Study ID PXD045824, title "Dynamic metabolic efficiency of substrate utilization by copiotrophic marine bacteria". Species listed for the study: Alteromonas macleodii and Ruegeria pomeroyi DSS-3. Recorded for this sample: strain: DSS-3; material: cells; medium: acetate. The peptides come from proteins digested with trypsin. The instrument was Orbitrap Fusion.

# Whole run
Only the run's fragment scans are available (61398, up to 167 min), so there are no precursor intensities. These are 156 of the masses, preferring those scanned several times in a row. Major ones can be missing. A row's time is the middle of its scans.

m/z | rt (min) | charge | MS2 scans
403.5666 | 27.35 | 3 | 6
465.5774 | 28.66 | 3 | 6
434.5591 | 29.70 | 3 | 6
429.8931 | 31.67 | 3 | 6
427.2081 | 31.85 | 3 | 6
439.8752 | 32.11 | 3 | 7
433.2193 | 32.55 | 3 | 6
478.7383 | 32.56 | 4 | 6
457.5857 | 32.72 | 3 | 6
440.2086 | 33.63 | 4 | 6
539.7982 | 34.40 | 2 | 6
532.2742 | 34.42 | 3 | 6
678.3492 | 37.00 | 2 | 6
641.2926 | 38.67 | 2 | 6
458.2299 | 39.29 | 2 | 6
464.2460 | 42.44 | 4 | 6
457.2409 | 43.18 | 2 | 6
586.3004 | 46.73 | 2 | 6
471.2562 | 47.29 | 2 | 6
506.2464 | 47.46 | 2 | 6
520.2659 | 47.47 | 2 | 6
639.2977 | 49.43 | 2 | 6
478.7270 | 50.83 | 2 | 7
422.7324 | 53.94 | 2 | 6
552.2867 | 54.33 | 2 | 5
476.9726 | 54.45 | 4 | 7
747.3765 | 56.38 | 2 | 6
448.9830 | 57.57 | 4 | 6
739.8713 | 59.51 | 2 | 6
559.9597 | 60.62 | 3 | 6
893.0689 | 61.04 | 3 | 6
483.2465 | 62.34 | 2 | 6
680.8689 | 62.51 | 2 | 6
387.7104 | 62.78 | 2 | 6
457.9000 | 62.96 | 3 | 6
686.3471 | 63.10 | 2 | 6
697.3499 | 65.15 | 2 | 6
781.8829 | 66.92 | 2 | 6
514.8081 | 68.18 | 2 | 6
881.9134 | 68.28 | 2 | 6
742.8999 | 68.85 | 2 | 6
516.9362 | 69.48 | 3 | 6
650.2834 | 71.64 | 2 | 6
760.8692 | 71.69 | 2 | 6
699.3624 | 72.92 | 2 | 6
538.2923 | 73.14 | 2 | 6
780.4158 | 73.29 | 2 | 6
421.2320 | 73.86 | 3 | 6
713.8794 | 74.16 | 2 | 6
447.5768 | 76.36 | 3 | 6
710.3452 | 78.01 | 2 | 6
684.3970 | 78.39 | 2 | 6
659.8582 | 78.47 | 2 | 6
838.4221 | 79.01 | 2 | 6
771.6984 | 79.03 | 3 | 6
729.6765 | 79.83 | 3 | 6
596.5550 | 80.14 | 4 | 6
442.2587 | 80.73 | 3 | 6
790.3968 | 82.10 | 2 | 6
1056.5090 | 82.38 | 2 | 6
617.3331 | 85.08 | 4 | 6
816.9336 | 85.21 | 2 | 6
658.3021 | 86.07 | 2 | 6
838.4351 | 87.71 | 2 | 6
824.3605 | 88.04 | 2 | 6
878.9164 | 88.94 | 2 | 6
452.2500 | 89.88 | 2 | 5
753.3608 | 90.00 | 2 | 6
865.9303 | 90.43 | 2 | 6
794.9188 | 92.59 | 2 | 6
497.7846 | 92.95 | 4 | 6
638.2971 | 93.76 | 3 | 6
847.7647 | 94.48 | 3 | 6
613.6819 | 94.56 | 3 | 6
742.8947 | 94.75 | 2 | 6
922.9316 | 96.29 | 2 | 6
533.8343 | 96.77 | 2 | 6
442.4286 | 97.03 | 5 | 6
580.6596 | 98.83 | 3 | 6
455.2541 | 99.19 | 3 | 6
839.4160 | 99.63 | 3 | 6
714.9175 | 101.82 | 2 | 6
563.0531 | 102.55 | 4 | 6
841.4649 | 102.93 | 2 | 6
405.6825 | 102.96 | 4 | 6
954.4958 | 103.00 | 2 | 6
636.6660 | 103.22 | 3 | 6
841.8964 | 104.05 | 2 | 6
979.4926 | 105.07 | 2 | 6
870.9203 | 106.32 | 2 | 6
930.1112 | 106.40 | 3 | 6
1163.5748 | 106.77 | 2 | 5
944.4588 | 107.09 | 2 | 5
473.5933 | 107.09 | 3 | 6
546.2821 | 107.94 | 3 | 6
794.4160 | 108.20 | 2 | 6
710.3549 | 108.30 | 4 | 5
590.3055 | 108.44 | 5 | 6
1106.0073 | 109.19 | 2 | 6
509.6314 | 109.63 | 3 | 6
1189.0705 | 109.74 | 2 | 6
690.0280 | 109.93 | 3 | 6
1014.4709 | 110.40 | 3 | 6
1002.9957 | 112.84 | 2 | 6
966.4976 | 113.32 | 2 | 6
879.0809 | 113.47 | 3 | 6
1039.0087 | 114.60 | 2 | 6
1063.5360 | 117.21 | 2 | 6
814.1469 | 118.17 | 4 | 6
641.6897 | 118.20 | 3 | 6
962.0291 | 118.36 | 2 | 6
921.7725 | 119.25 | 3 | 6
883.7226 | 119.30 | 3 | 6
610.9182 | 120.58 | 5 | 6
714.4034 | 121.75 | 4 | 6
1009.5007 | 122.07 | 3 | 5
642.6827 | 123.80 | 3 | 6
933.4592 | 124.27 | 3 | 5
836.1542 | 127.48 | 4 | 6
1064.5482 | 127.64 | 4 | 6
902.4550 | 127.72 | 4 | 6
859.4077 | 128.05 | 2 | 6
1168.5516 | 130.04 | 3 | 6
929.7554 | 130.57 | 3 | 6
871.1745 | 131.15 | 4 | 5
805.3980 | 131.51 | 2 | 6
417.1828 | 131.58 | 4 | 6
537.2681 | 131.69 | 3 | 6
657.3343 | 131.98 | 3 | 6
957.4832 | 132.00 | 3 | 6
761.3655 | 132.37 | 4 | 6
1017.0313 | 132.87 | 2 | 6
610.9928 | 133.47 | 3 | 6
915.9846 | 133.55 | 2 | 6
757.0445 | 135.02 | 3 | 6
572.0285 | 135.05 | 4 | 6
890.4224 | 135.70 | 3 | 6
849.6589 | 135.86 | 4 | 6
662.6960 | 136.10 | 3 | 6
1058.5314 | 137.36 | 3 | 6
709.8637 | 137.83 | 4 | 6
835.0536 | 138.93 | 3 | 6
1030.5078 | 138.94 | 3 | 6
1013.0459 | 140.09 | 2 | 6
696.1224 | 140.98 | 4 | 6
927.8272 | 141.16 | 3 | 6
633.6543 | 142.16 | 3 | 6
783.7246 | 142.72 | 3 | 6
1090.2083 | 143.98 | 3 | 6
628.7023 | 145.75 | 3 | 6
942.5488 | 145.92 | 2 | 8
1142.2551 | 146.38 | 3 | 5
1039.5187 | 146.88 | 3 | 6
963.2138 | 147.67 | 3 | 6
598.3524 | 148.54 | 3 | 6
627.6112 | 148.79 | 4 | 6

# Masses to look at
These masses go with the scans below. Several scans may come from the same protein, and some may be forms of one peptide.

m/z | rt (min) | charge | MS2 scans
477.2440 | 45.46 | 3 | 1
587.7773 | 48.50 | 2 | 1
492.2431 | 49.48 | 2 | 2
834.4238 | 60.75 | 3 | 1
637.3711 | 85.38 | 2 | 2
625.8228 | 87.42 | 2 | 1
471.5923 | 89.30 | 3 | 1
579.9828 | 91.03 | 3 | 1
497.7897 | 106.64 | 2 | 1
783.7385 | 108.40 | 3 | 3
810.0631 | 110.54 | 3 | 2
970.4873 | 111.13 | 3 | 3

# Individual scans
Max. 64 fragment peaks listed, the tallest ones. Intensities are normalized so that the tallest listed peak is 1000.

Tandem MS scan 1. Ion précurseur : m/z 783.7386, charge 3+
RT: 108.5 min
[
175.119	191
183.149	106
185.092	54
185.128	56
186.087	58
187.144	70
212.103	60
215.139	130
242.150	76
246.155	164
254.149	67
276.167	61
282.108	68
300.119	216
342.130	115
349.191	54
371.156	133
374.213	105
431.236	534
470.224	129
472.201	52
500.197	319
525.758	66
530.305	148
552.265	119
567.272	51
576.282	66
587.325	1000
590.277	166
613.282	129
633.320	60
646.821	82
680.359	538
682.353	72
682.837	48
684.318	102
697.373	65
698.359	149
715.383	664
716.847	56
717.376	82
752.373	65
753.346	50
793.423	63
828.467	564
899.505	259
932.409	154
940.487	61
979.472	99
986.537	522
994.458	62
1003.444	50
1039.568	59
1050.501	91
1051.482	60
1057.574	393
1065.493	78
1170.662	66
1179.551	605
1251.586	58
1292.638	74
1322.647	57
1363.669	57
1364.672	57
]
Putative peptide: KPEDPIPSDAEIASALQGVGQAR (secure)
Protein: FAD:protein FMN transferase (apbE, Q5LLK1)
Annotation: {"y(1)+": 175.119, "internal-PS": 185.092, "internal-IA": 185.128, "internal-QG": 186.087, "internal-LQ": 242.150, "y(2)+": 246.155, "internal-PSD-H2O": 282.108, "internal-PSD": 300.119, "internal-PED": 342.130, "internal-PSDA": 371.156, "y(3)+": 374.213, "y(4)+": 431.236, "b(4)+": 470.224, "internal-PSDAE": 500.197, "b(10)++": 525.758, "y(5)+": 530.305, "internal-PEDPI": 552.265, "b(5)+": 567.272, "y(6)+": 587.325, "b(11)++": 590.277, "internal-PSDAEI": 613.282, "b(12)++": 646.821, "b(6)+": 680.359, "y(7)-NH3+": 698.359, "y(7)+": 715.383, "b(14)-H2O++": 716.847, "b(15)-H2O++": 752.373, "y(8)+": 828.467, "y(9)+": 899.505, "y(19)++": 940.487, "b(9)+": 979.472, "y(10)+": 986.537, "y(11)-H2O+": 1039.568, "b(10)+": 1050.501, "y(11)+": 1057.574, "y(12)+": 1170.662, "b(11)+": 1179.551, "b(12)+": 1292.638, "b(13)+": 1363.669, "b(13)+ 13C": 1364.672}

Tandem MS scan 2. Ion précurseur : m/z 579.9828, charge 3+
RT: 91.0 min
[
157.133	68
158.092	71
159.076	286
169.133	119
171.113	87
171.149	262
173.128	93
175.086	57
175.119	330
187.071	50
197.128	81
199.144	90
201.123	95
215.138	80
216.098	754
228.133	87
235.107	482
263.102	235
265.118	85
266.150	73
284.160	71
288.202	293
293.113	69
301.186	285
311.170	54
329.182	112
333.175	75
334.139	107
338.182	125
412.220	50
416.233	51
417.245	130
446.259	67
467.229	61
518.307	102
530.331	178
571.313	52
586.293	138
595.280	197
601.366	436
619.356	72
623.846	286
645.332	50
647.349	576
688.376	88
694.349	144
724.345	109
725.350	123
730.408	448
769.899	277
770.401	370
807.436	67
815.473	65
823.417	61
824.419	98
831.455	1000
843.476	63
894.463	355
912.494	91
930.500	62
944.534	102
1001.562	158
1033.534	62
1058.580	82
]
Putative peptide: no reliable match

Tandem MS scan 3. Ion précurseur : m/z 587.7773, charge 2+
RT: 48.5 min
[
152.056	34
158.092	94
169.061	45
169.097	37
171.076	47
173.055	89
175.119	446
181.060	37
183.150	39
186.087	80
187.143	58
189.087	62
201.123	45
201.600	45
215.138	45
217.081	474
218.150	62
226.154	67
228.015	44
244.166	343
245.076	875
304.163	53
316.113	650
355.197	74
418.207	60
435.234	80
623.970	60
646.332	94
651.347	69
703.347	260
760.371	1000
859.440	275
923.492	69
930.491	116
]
Putative peptide: DEAVGGPNPYR (secure)
Protein: Glutathione-dependent peroxiredoxin (SPO2103, Q5LRM2)
Annotation: {"y(1)-NH3+": 158.092, "y(1)+": 175.119, "a(2)+": 217.081, "b(2)+": 245.076, "b(3)+": 316.113, "y(3)-NH3+": 418.207, "y(3)+": 435.234, "y(5)+": 646.332, "y(6)+": 703.347, "y(7)+": 760.371, "y(8)+": 859.440}

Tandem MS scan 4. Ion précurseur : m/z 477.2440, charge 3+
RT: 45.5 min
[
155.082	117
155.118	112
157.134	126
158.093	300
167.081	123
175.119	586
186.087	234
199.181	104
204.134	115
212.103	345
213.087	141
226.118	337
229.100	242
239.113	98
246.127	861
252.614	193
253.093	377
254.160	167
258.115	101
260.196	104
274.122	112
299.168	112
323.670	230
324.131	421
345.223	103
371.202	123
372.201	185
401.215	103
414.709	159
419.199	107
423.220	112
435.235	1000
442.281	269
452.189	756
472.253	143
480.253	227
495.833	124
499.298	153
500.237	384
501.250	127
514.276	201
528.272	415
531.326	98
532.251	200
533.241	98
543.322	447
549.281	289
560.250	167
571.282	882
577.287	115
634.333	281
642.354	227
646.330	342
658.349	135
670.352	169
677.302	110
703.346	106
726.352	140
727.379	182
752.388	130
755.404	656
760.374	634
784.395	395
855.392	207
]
Against scan 3, this peptide measures about 255.17 Da heavier. Shared peaks include that scan's y(1)+, y(3)+, y(5)+, y(6)+ and y(7)+. Moved by the same mass: that scan's b(3)+ to 571.282 (b(5)+ here).
Putative peptide: VRDEAVGGPNPYR (secure)
Protein: Glutathione-dependent peroxiredoxin (SPO2103, Q5LRM2)
Annotation: {"y(1)-NH3+": 158.093, "y(1)+": 175.119, "internal-GGP": 212.103, "y(5)++": 323.670, "b(3)+": 371.202, "y(3)+": 435.235, "y(4)-NH3+": 532.251, "y(4)+": 549.281, "b(5)+": 571.282, "a(6)+": 642.354, "y(5)+": 646.330, "b(6)+": 670.352, "y(6)+": 703.346, "b(7)+": 727.379, "y(7)+": 760.374, "b(8)+": 784.395}
Further peaks fit a co-eluting peptide: DHAQPQPDTPGLR (3+, m/z 477.90): b(2)+ 253.093, b(3)+ 324.131, y(3)+ 345.223, b(4)+ 452.189, y(5)+ 543.322, y(6)+ 658.349, b(6)+ 677.302, y(7)+ 755.404

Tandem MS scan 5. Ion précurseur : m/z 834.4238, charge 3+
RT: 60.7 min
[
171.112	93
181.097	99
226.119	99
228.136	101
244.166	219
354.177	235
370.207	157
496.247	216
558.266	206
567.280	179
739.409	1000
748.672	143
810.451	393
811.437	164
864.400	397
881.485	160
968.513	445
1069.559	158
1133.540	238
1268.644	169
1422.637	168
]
Putative peptide: unassigned
Part of the spectrum fits: KQVC[Carbamidomethyl]GYQPTAVAGATSAAPQQAAPK (3+, m/z 834.09): y(2)+ 244.166, y(7)+ 739.409, y(8)+ 810.451, b(7)+ 864.400, y(9)+ 881.485, y(10)+ 968.513, y(11)+ 1069.559, b(10)+ 1133.540

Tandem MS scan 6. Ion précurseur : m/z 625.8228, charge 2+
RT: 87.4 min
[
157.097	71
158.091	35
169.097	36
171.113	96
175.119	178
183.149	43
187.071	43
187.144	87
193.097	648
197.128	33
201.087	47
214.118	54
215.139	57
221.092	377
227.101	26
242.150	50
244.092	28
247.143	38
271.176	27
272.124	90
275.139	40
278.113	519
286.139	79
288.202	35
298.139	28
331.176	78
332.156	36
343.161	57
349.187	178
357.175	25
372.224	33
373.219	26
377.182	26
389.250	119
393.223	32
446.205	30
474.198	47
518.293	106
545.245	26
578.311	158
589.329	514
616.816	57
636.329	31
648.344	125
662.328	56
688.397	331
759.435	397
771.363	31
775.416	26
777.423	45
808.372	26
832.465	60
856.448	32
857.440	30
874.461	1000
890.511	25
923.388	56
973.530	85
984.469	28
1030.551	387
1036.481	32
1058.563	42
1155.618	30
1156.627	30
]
Putative peptide: GYGVDAVAETLR (secure)
Protein: FAD:protein FMN transferase (apbE, Q5LLK1)
Annotation: {"internal-GV": 157.097, "y(1)-NH3+": 158.091, "internal-AV": 171.113, "y(1)+": 175.119, "internal-DA": 187.071, "internal-TL-CO": 187.144, "a(2)+": 193.097, "internal-TL-H2O": 197.128, "internal-AE": 201.087, "internal-TL": 215.139, "b(2)+": 221.092, "internal-AVA": 242.150, "y(2)-NH3+": 271.176, "internal-GVD": 272.124, "b(3)+": 278.113, "internal-VDA": 286.139, "y(2)+": 288.202, "internal-GVDA": 343.161, "a(4)+": 349.187, "internal-DAVA": 357.175, "y(3)-NH3+": 372.224, "b(4)+": 377.182, "y(3)+": 389.250, "b(5)-H2O+": 474.198, "y(4)+": 518.293, "y(5)+": 589.329, "p-H2O++": 616.816, "y(6)+": 688.397, "y(7)+": 759.435, "y(8)-H2O+": 856.448, "y(8)-NH3+": 857.440, "y(8)+": 874.461, "y(9)+": 973.530, "y(10)+": 1030.551}
Further peaks fit a co-eluting peptide: VNFDGADPPEPVKDAFR (3+, m/z 625.31): b(2)+ 214.118, y(3)+ 393.223, y(7)+ 832.465, y(9)+ 1058.563, y(10)+ 1155.618

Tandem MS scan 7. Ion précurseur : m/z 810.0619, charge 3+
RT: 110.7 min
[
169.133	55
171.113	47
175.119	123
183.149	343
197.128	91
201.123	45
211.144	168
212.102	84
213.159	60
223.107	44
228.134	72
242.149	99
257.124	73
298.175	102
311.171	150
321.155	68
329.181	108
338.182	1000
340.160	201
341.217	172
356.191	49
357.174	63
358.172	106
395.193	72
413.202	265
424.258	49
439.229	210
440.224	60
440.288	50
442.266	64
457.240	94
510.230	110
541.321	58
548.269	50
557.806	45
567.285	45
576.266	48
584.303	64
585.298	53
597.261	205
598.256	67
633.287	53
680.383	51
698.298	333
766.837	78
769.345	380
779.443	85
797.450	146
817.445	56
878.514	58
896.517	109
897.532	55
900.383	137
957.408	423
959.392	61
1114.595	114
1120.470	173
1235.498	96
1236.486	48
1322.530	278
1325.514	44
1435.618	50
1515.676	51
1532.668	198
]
Putative peptide: GAQTVQLVVPISDYGMATSGDYR (secure)
Protein: FAD:protein FMN transferase (apbE, Q5LLK1)
Annotation: {"internal-VP-CO": 169.133, "y(1)+": 175.119, "internal-PI-CO": 183.149, "internal-VP": 197.128, "internal-TV": 201.123, "internal-PI": 211.144, "internal-LV": 213.159, "internal-VQ": 228.134, "internal-QL": 242.149, "b(3)+": 257.124, "internal-PIS": 298.175, "internal-QTV-H2O": 311.171, "y(2)-NH3+": 321.155, "internal-QTV": 329.181, "y(2)+": 338.182, "b(4)-H2O+": 340.160, "internal-VQL": 341.217, "b(4)+": 358.172, "internal-PISD": 413.202, "b(5)-H2O+": 439.229, "internal-VQLV": 440.288, "internal-TVQL": 442.266, "b(5)+": 457.240, "y(4)+": 510.230, "b(6)-H2O+": 567.285, "internal-PISDY": 576.266, "b(6)+": 585.298, "y(5)+": 597.261, "internal-PISDYG": 633.287, "y(14)++": 766.837, "y(7)+": 769.345, "b(8)-H2O+": 779.443, "b(8)+": 797.450, "b(9)-H2O+": 878.514, "b(9)+": 896.517, "y(8)+": 900.383, "y(9)+": 957.408, "y(10)+": 1120.470, "y(11)+": 1235.498, "y(12)+": 1322.530, "y(13)+": 1435.618, "y(14)+": 1532.668}

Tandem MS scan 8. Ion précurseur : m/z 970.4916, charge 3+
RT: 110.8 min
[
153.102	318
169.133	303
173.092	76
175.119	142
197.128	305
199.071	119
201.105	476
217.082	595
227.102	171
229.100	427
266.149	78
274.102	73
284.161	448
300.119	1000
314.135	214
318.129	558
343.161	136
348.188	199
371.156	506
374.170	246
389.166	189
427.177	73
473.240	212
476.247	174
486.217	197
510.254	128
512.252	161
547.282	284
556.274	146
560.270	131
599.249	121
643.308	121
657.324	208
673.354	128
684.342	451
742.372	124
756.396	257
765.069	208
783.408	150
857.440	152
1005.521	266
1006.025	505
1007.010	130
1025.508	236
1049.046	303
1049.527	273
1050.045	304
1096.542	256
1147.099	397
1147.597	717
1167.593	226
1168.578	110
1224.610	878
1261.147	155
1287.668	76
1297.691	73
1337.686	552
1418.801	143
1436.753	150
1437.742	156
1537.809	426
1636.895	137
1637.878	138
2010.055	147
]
Putative peptide: TDTAPMPVSPEFVTVIGAANQVHAQSGGK (probable)
Protein: FAD:protein FMN transferase (apbE, Q5LLK1)
Annotation: {"internal-PV-CO": 169.133, "internal-TA": 173.092, "internal-PV": 197.128, "b(2)-H2O+": 199.071, "internal-PM-CO": 201.105, "b(2)+": 217.082, "internal-PE": 227.102, "internal-PM": 229.100, "internal-PVS-H2O": 266.149, "internal-PVS": 284.161, "b(3)-H2O+": 300.119, "internal-SPE": 314.135, "b(3)+": 318.129, "y(4)+": 348.188, "b(4)-H2O+": 371.156, "internal-PEF": 374.170, "b(4)+": 389.166, "internal-PEFV": 473.240, "y(5)+": 476.247, "b(5)+": 486.217, "internal-PVSPE": 510.254, "internal-PMPVS": 512.252, "y(6)+": 547.282, "b(6)-H2O+": 599.249, "internal-PVSPEF": 657.324, "internal-PEFVTV": 673.354, "y(7)+": 684.342, "y(8)+": 783.408, "y(20)++": 1005.521, "y(20)++ 13C": 1006.025, "y(10)+": 1025.508, "y(21)++": 1049.046, "y(11)+": 1096.542, "y(23)++": 1147.099, "y(23)++ 13C": 1147.597, "y(12)+": 1167.593, "y(13)+": 1224.610, "y(25)++": 1261.147, "y(26)-H2O++": 1287.668, "y(14)+": 1337.686, "y(15)+": 1436.753, "y(16)+": 1537.809, "y(17)+": 1636.895, "y(20)+": 2010.055}

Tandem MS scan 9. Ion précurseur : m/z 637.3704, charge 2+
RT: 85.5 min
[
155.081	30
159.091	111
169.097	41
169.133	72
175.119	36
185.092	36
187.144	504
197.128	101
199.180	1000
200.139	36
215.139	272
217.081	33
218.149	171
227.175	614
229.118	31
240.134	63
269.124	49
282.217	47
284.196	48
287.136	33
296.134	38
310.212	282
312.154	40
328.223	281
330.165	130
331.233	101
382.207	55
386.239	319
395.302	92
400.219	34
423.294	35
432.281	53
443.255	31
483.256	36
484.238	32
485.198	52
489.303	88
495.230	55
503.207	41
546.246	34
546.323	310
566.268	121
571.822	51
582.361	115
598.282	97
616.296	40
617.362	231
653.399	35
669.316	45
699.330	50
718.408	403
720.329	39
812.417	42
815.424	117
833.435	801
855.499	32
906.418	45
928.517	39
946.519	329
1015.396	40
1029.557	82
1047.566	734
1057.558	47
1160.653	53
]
Putative peptide: LLTLDTAGGTLAK (secure)
Protein: FAD:protein FMN transferase (apbE, Q5LLK1)
Annotation: {"internal-LT-CO": 187.144, "internal-LT-H2O": 197.128, "a(2)+": 199.180, "y(2)-H2O+": 200.139, "internal-LT": 215.139, "internal-DT": 217.081, "y(2)+": 218.149, "b(2)+": 227.175, "internal-LD": 229.118, "internal-TAGG": 287.136, "b(3)-H2O+": 310.212, "internal-TLD-H2O": 312.154, "b(3)+": 328.223, "internal-TLD": 330.165, "y(3)+": 331.233, "b(4)-H2O+": 423.294, "y(4)+": 432.281, "y(5)+": 489.303, "y(6)+": 546.323, "y(12)-H2O++": 571.822, "y(7)+": 617.362, "y(8)+": 718.408, "y(9)-H2O+": 815.424, "y(9)+": 833.435, "y(10)-H2O+": 928.517, "y(10)+": 946.519, "y(11)-H2O+": 1029.557, "y(11)+": 1047.566, "y(12)+": 1160.653}

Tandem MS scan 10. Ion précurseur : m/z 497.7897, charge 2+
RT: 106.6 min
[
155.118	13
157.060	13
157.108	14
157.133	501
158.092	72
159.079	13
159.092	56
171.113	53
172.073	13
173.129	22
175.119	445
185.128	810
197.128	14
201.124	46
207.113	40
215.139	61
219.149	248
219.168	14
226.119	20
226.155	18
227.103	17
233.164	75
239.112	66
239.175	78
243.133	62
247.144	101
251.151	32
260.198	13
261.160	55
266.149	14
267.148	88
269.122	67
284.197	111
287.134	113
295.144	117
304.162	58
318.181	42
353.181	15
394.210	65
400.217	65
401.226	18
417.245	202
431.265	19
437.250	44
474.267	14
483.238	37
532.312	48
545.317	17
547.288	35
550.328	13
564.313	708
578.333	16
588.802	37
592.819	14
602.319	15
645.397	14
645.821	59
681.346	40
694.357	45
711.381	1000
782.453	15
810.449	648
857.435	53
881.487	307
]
Putative peptide: LAVFFIER (secure)
Protein: FAD:protein FMN transferase (apbE, Q5LLK1)
Annotation: {"y(1)-H2O+": 157.108, "a(2)+": 157.133, "y(1)-NH3+": 158.092, "internal-AV": 171.113, "y(1)+": 175.119, "b(2)+": 185.128, "internal-IE-CO": 215.139, "internal-VF-CO": 219.149, "internal-FI-CO": 233.164, "internal-IE": 243.133, "internal-VF": 247.144, "internal-FI": 261.160, "internal-FF-CO": 267.148, "b(3)+": 284.197, "y(2)-NH3+": 287.134, "internal-FF": 295.144, "y(2)+": 304.162, "internal-AVF": 318.181, "internal-VFF": 394.210, "y(3)-NH3+": 400.217, "y(3)+": 417.245, "b(4)+": 431.265, "y(4)-NH3+": 547.288, "y(4)+": 564.313, "b(5)+": 578.333, "y(5)-NH3+": 694.357, "y(5)+": 711.381, "y(6)+": 810.449, "y(7)+": 881.487}

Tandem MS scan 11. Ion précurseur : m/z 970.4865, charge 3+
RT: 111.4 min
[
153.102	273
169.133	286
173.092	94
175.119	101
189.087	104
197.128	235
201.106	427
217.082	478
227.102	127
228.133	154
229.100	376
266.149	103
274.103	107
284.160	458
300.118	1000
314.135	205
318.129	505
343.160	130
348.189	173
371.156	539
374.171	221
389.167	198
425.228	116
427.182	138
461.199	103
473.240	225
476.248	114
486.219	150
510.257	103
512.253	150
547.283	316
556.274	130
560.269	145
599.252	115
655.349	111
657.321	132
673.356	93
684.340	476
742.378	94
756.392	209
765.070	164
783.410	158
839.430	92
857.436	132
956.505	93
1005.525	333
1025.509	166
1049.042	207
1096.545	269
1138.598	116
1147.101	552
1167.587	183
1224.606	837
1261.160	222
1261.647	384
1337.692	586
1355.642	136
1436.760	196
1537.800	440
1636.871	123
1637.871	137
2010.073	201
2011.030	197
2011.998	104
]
The same precursor as scan 8. The peaks in common include that scan's y(13)+, y(14)+, y(15)+, y(16)+, y(17)+, y(20)++, y(21)++ and y(23)++.
Putative peptide: TDTAPMPVSPEFVTVIGAANQVHAQSGGK (secure)
Protein: FAD:protein FMN transferase (apbE, Q5LLK1)
Annotation: {"internal-PV-CO": 169.133, "internal-TA": 173.092, "a(2)+": 189.087, "internal-PV": 197.128, "internal-PM-CO": 201.106, "b(2)+": 217.082, "internal-PE": 227.102, "internal-QV": 228.133, "internal-PM": 229.100, "internal-PVS-H2O": 266.149, "internal-PVS": 284.160, "b(3)-H2O+": 300.118, "internal-SPE": 314.135, "b(3)+": 318.129, "y(4)+": 348.189, "b(4)-H2O+": 371.156, "internal-PEF": 374.171, "b(4)+": 389.167, "internal-PEFV": 473.240, "y(5)+": 476.248, "b(5)+": 486.219, "internal-PVSPE": 510.257, "internal-PMPVS": 512.253, "y(6)+": 547.283, "b(6)-H2O+": 599.252, "internal-PVSPEF": 657.321, "internal-PEFVTV": 673.356, "y(7)+": 684.340, "y(8)+": 783.410, "y(20)++": 1005.525, "y(10)+": 1025.509, "y(21)++": 1049.042, "y(11)+": 1096.545, "y(23)-NH3++": 1138.598, "y(23)++": 1147.101, "y(12)+": 1167.587, "y(13)+": 1224.606, "y(14)+": 1337.692, "y(15)+": 1436.760, "y(16)+": 1537.800, "y(17)+": 1636.871, "y(17)+ 13C": 1637.871}

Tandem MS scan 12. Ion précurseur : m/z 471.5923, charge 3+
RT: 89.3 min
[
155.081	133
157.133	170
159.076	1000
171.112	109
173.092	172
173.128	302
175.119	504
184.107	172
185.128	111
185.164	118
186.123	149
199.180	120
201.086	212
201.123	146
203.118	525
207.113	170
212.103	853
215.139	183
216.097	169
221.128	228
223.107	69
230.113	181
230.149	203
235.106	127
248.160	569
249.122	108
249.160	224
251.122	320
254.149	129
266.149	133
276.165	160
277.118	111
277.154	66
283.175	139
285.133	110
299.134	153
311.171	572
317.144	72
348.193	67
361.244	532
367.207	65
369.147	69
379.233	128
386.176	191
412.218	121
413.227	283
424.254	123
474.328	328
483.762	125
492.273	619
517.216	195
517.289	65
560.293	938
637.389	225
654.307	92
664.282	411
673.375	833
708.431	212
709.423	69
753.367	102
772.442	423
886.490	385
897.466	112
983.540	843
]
Putative peptide: TGASLPNVIFHTR (secure)
Protein: Glutathione-dependent peroxiredoxin (SPO2103, Q5LRM2)
Annotation: {"b(2)+": 159.076, "internal-SL-CO": 173.128, "y(1)+": 175.119, "internal-SL": 201.123, "y(3)++": 207.113, "b(3)-H2O+": 212.103, "internal-GAS": 216.097, "b(3)+": 230.113, "y(2)+": 276.165, "internal-FH": 285.133, "b(4)-H2O+": 299.134, "internal-PNV": 311.171, "b(4)+": 317.144, "b(5)-H2O+": 412.218, "y(3)+": 413.227, "internal-LPNV": 424.254, "y(8)-NH3++": 483.762, "y(8)++": 492.273, "y(4)+": 560.293, "y(5)+": 673.375, "y(6)+": 772.442, "y(7)+": 886.490, "y(8)+": 983.540}

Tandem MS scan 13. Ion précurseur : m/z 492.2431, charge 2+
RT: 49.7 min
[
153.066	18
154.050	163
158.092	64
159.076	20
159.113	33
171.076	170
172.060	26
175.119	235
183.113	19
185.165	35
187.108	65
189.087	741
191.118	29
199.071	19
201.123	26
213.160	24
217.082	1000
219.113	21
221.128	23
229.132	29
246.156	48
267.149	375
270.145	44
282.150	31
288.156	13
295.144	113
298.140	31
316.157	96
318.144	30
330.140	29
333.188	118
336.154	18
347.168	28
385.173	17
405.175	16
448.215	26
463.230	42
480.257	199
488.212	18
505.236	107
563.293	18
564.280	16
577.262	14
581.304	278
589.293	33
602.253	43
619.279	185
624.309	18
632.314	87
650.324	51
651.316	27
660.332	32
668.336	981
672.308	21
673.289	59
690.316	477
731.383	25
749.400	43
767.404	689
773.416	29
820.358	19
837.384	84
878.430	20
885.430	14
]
Putative peptide: SEVSTFSAR (secure)
Protein: FAD:protein FMN transferase (apbE, Q5LLK1)
Annotation: {"y(1)-NH3+": 158.092, "internal-SA": 159.076, "internal-VS-CO": 159.113, "y(1)+": 175.119, "internal-VS": 187.108, "a(2)+": 189.087, "b(2)-H2O+": 199.071, "b(2)+": 217.082, "y(2)-NH3+": 229.132, "y(2)+": 246.156, "y(5)-H2O++": 282.150, "a(3)+": 288.156, "b(3)-H2O+": 298.140, "y(3)-NH3+": 316.157, "internal-STF-H2O": 318.144, "y(3)+": 333.188, "internal-STF": 336.154, "b(4)-H2O+": 385.173, "y(4)-NH3+": 463.230, "y(4)+": 480.257, "y(5)-H2O+": 563.293, "y(5)-NH3+": 564.280, "y(5)+": 581.304, "y(6)-H2O+": 650.324, "y(6)+": 668.336, "y(7)-H2O+": 749.400, "y(7)+": 767.404, "y(8)-H2O+": 878.430}

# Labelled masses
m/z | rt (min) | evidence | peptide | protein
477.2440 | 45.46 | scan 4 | VRDEAVGGPNPYR | Glutathione-dependent peroxiredoxin (Q5LRM2)
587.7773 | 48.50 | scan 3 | DEAVGGPNPYR | Glutathione-dependent peroxiredoxin (Q5LRM2)
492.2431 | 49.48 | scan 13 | SEVSTFSAR | apbE
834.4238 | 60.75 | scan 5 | unknown | -
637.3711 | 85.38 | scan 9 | LLTLDTAGGTLAK | apbE
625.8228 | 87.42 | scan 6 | GYGVDAVAETLR | apbE
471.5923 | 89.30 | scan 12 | TGASLPNVIFHTR | Glutathione-dependent peroxiredoxin (Q5LRM2)
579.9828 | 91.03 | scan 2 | unknown | -
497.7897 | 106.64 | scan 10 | LAVFFIER | apbE
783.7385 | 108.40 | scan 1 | KPEDPIPSDAEIASALQGVGQAR | apbE
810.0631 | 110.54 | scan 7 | GAQTVQLVVPISDYGMATSGDYR | apbE
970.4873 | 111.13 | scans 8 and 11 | TDTAPMPVSPEFVTVIGAANQVHAQSGGK | apbE

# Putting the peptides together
- Scans 1, 6, 7, 8, 9, 10, 11 and 13: 7 peptides of FAD:protein FMN transferase (apbE, Q5LLK1). These scans cover residues 91-128, 146-181, 196-207, 244-266 and 329-336 of its 361 residues.
- Scans 3, 4 and 12: 3 peptides of Glutathione-dependent peroxiredoxin (SPO2103, Q5LRM2). These scans cover residues 3-28 of its 182 residues.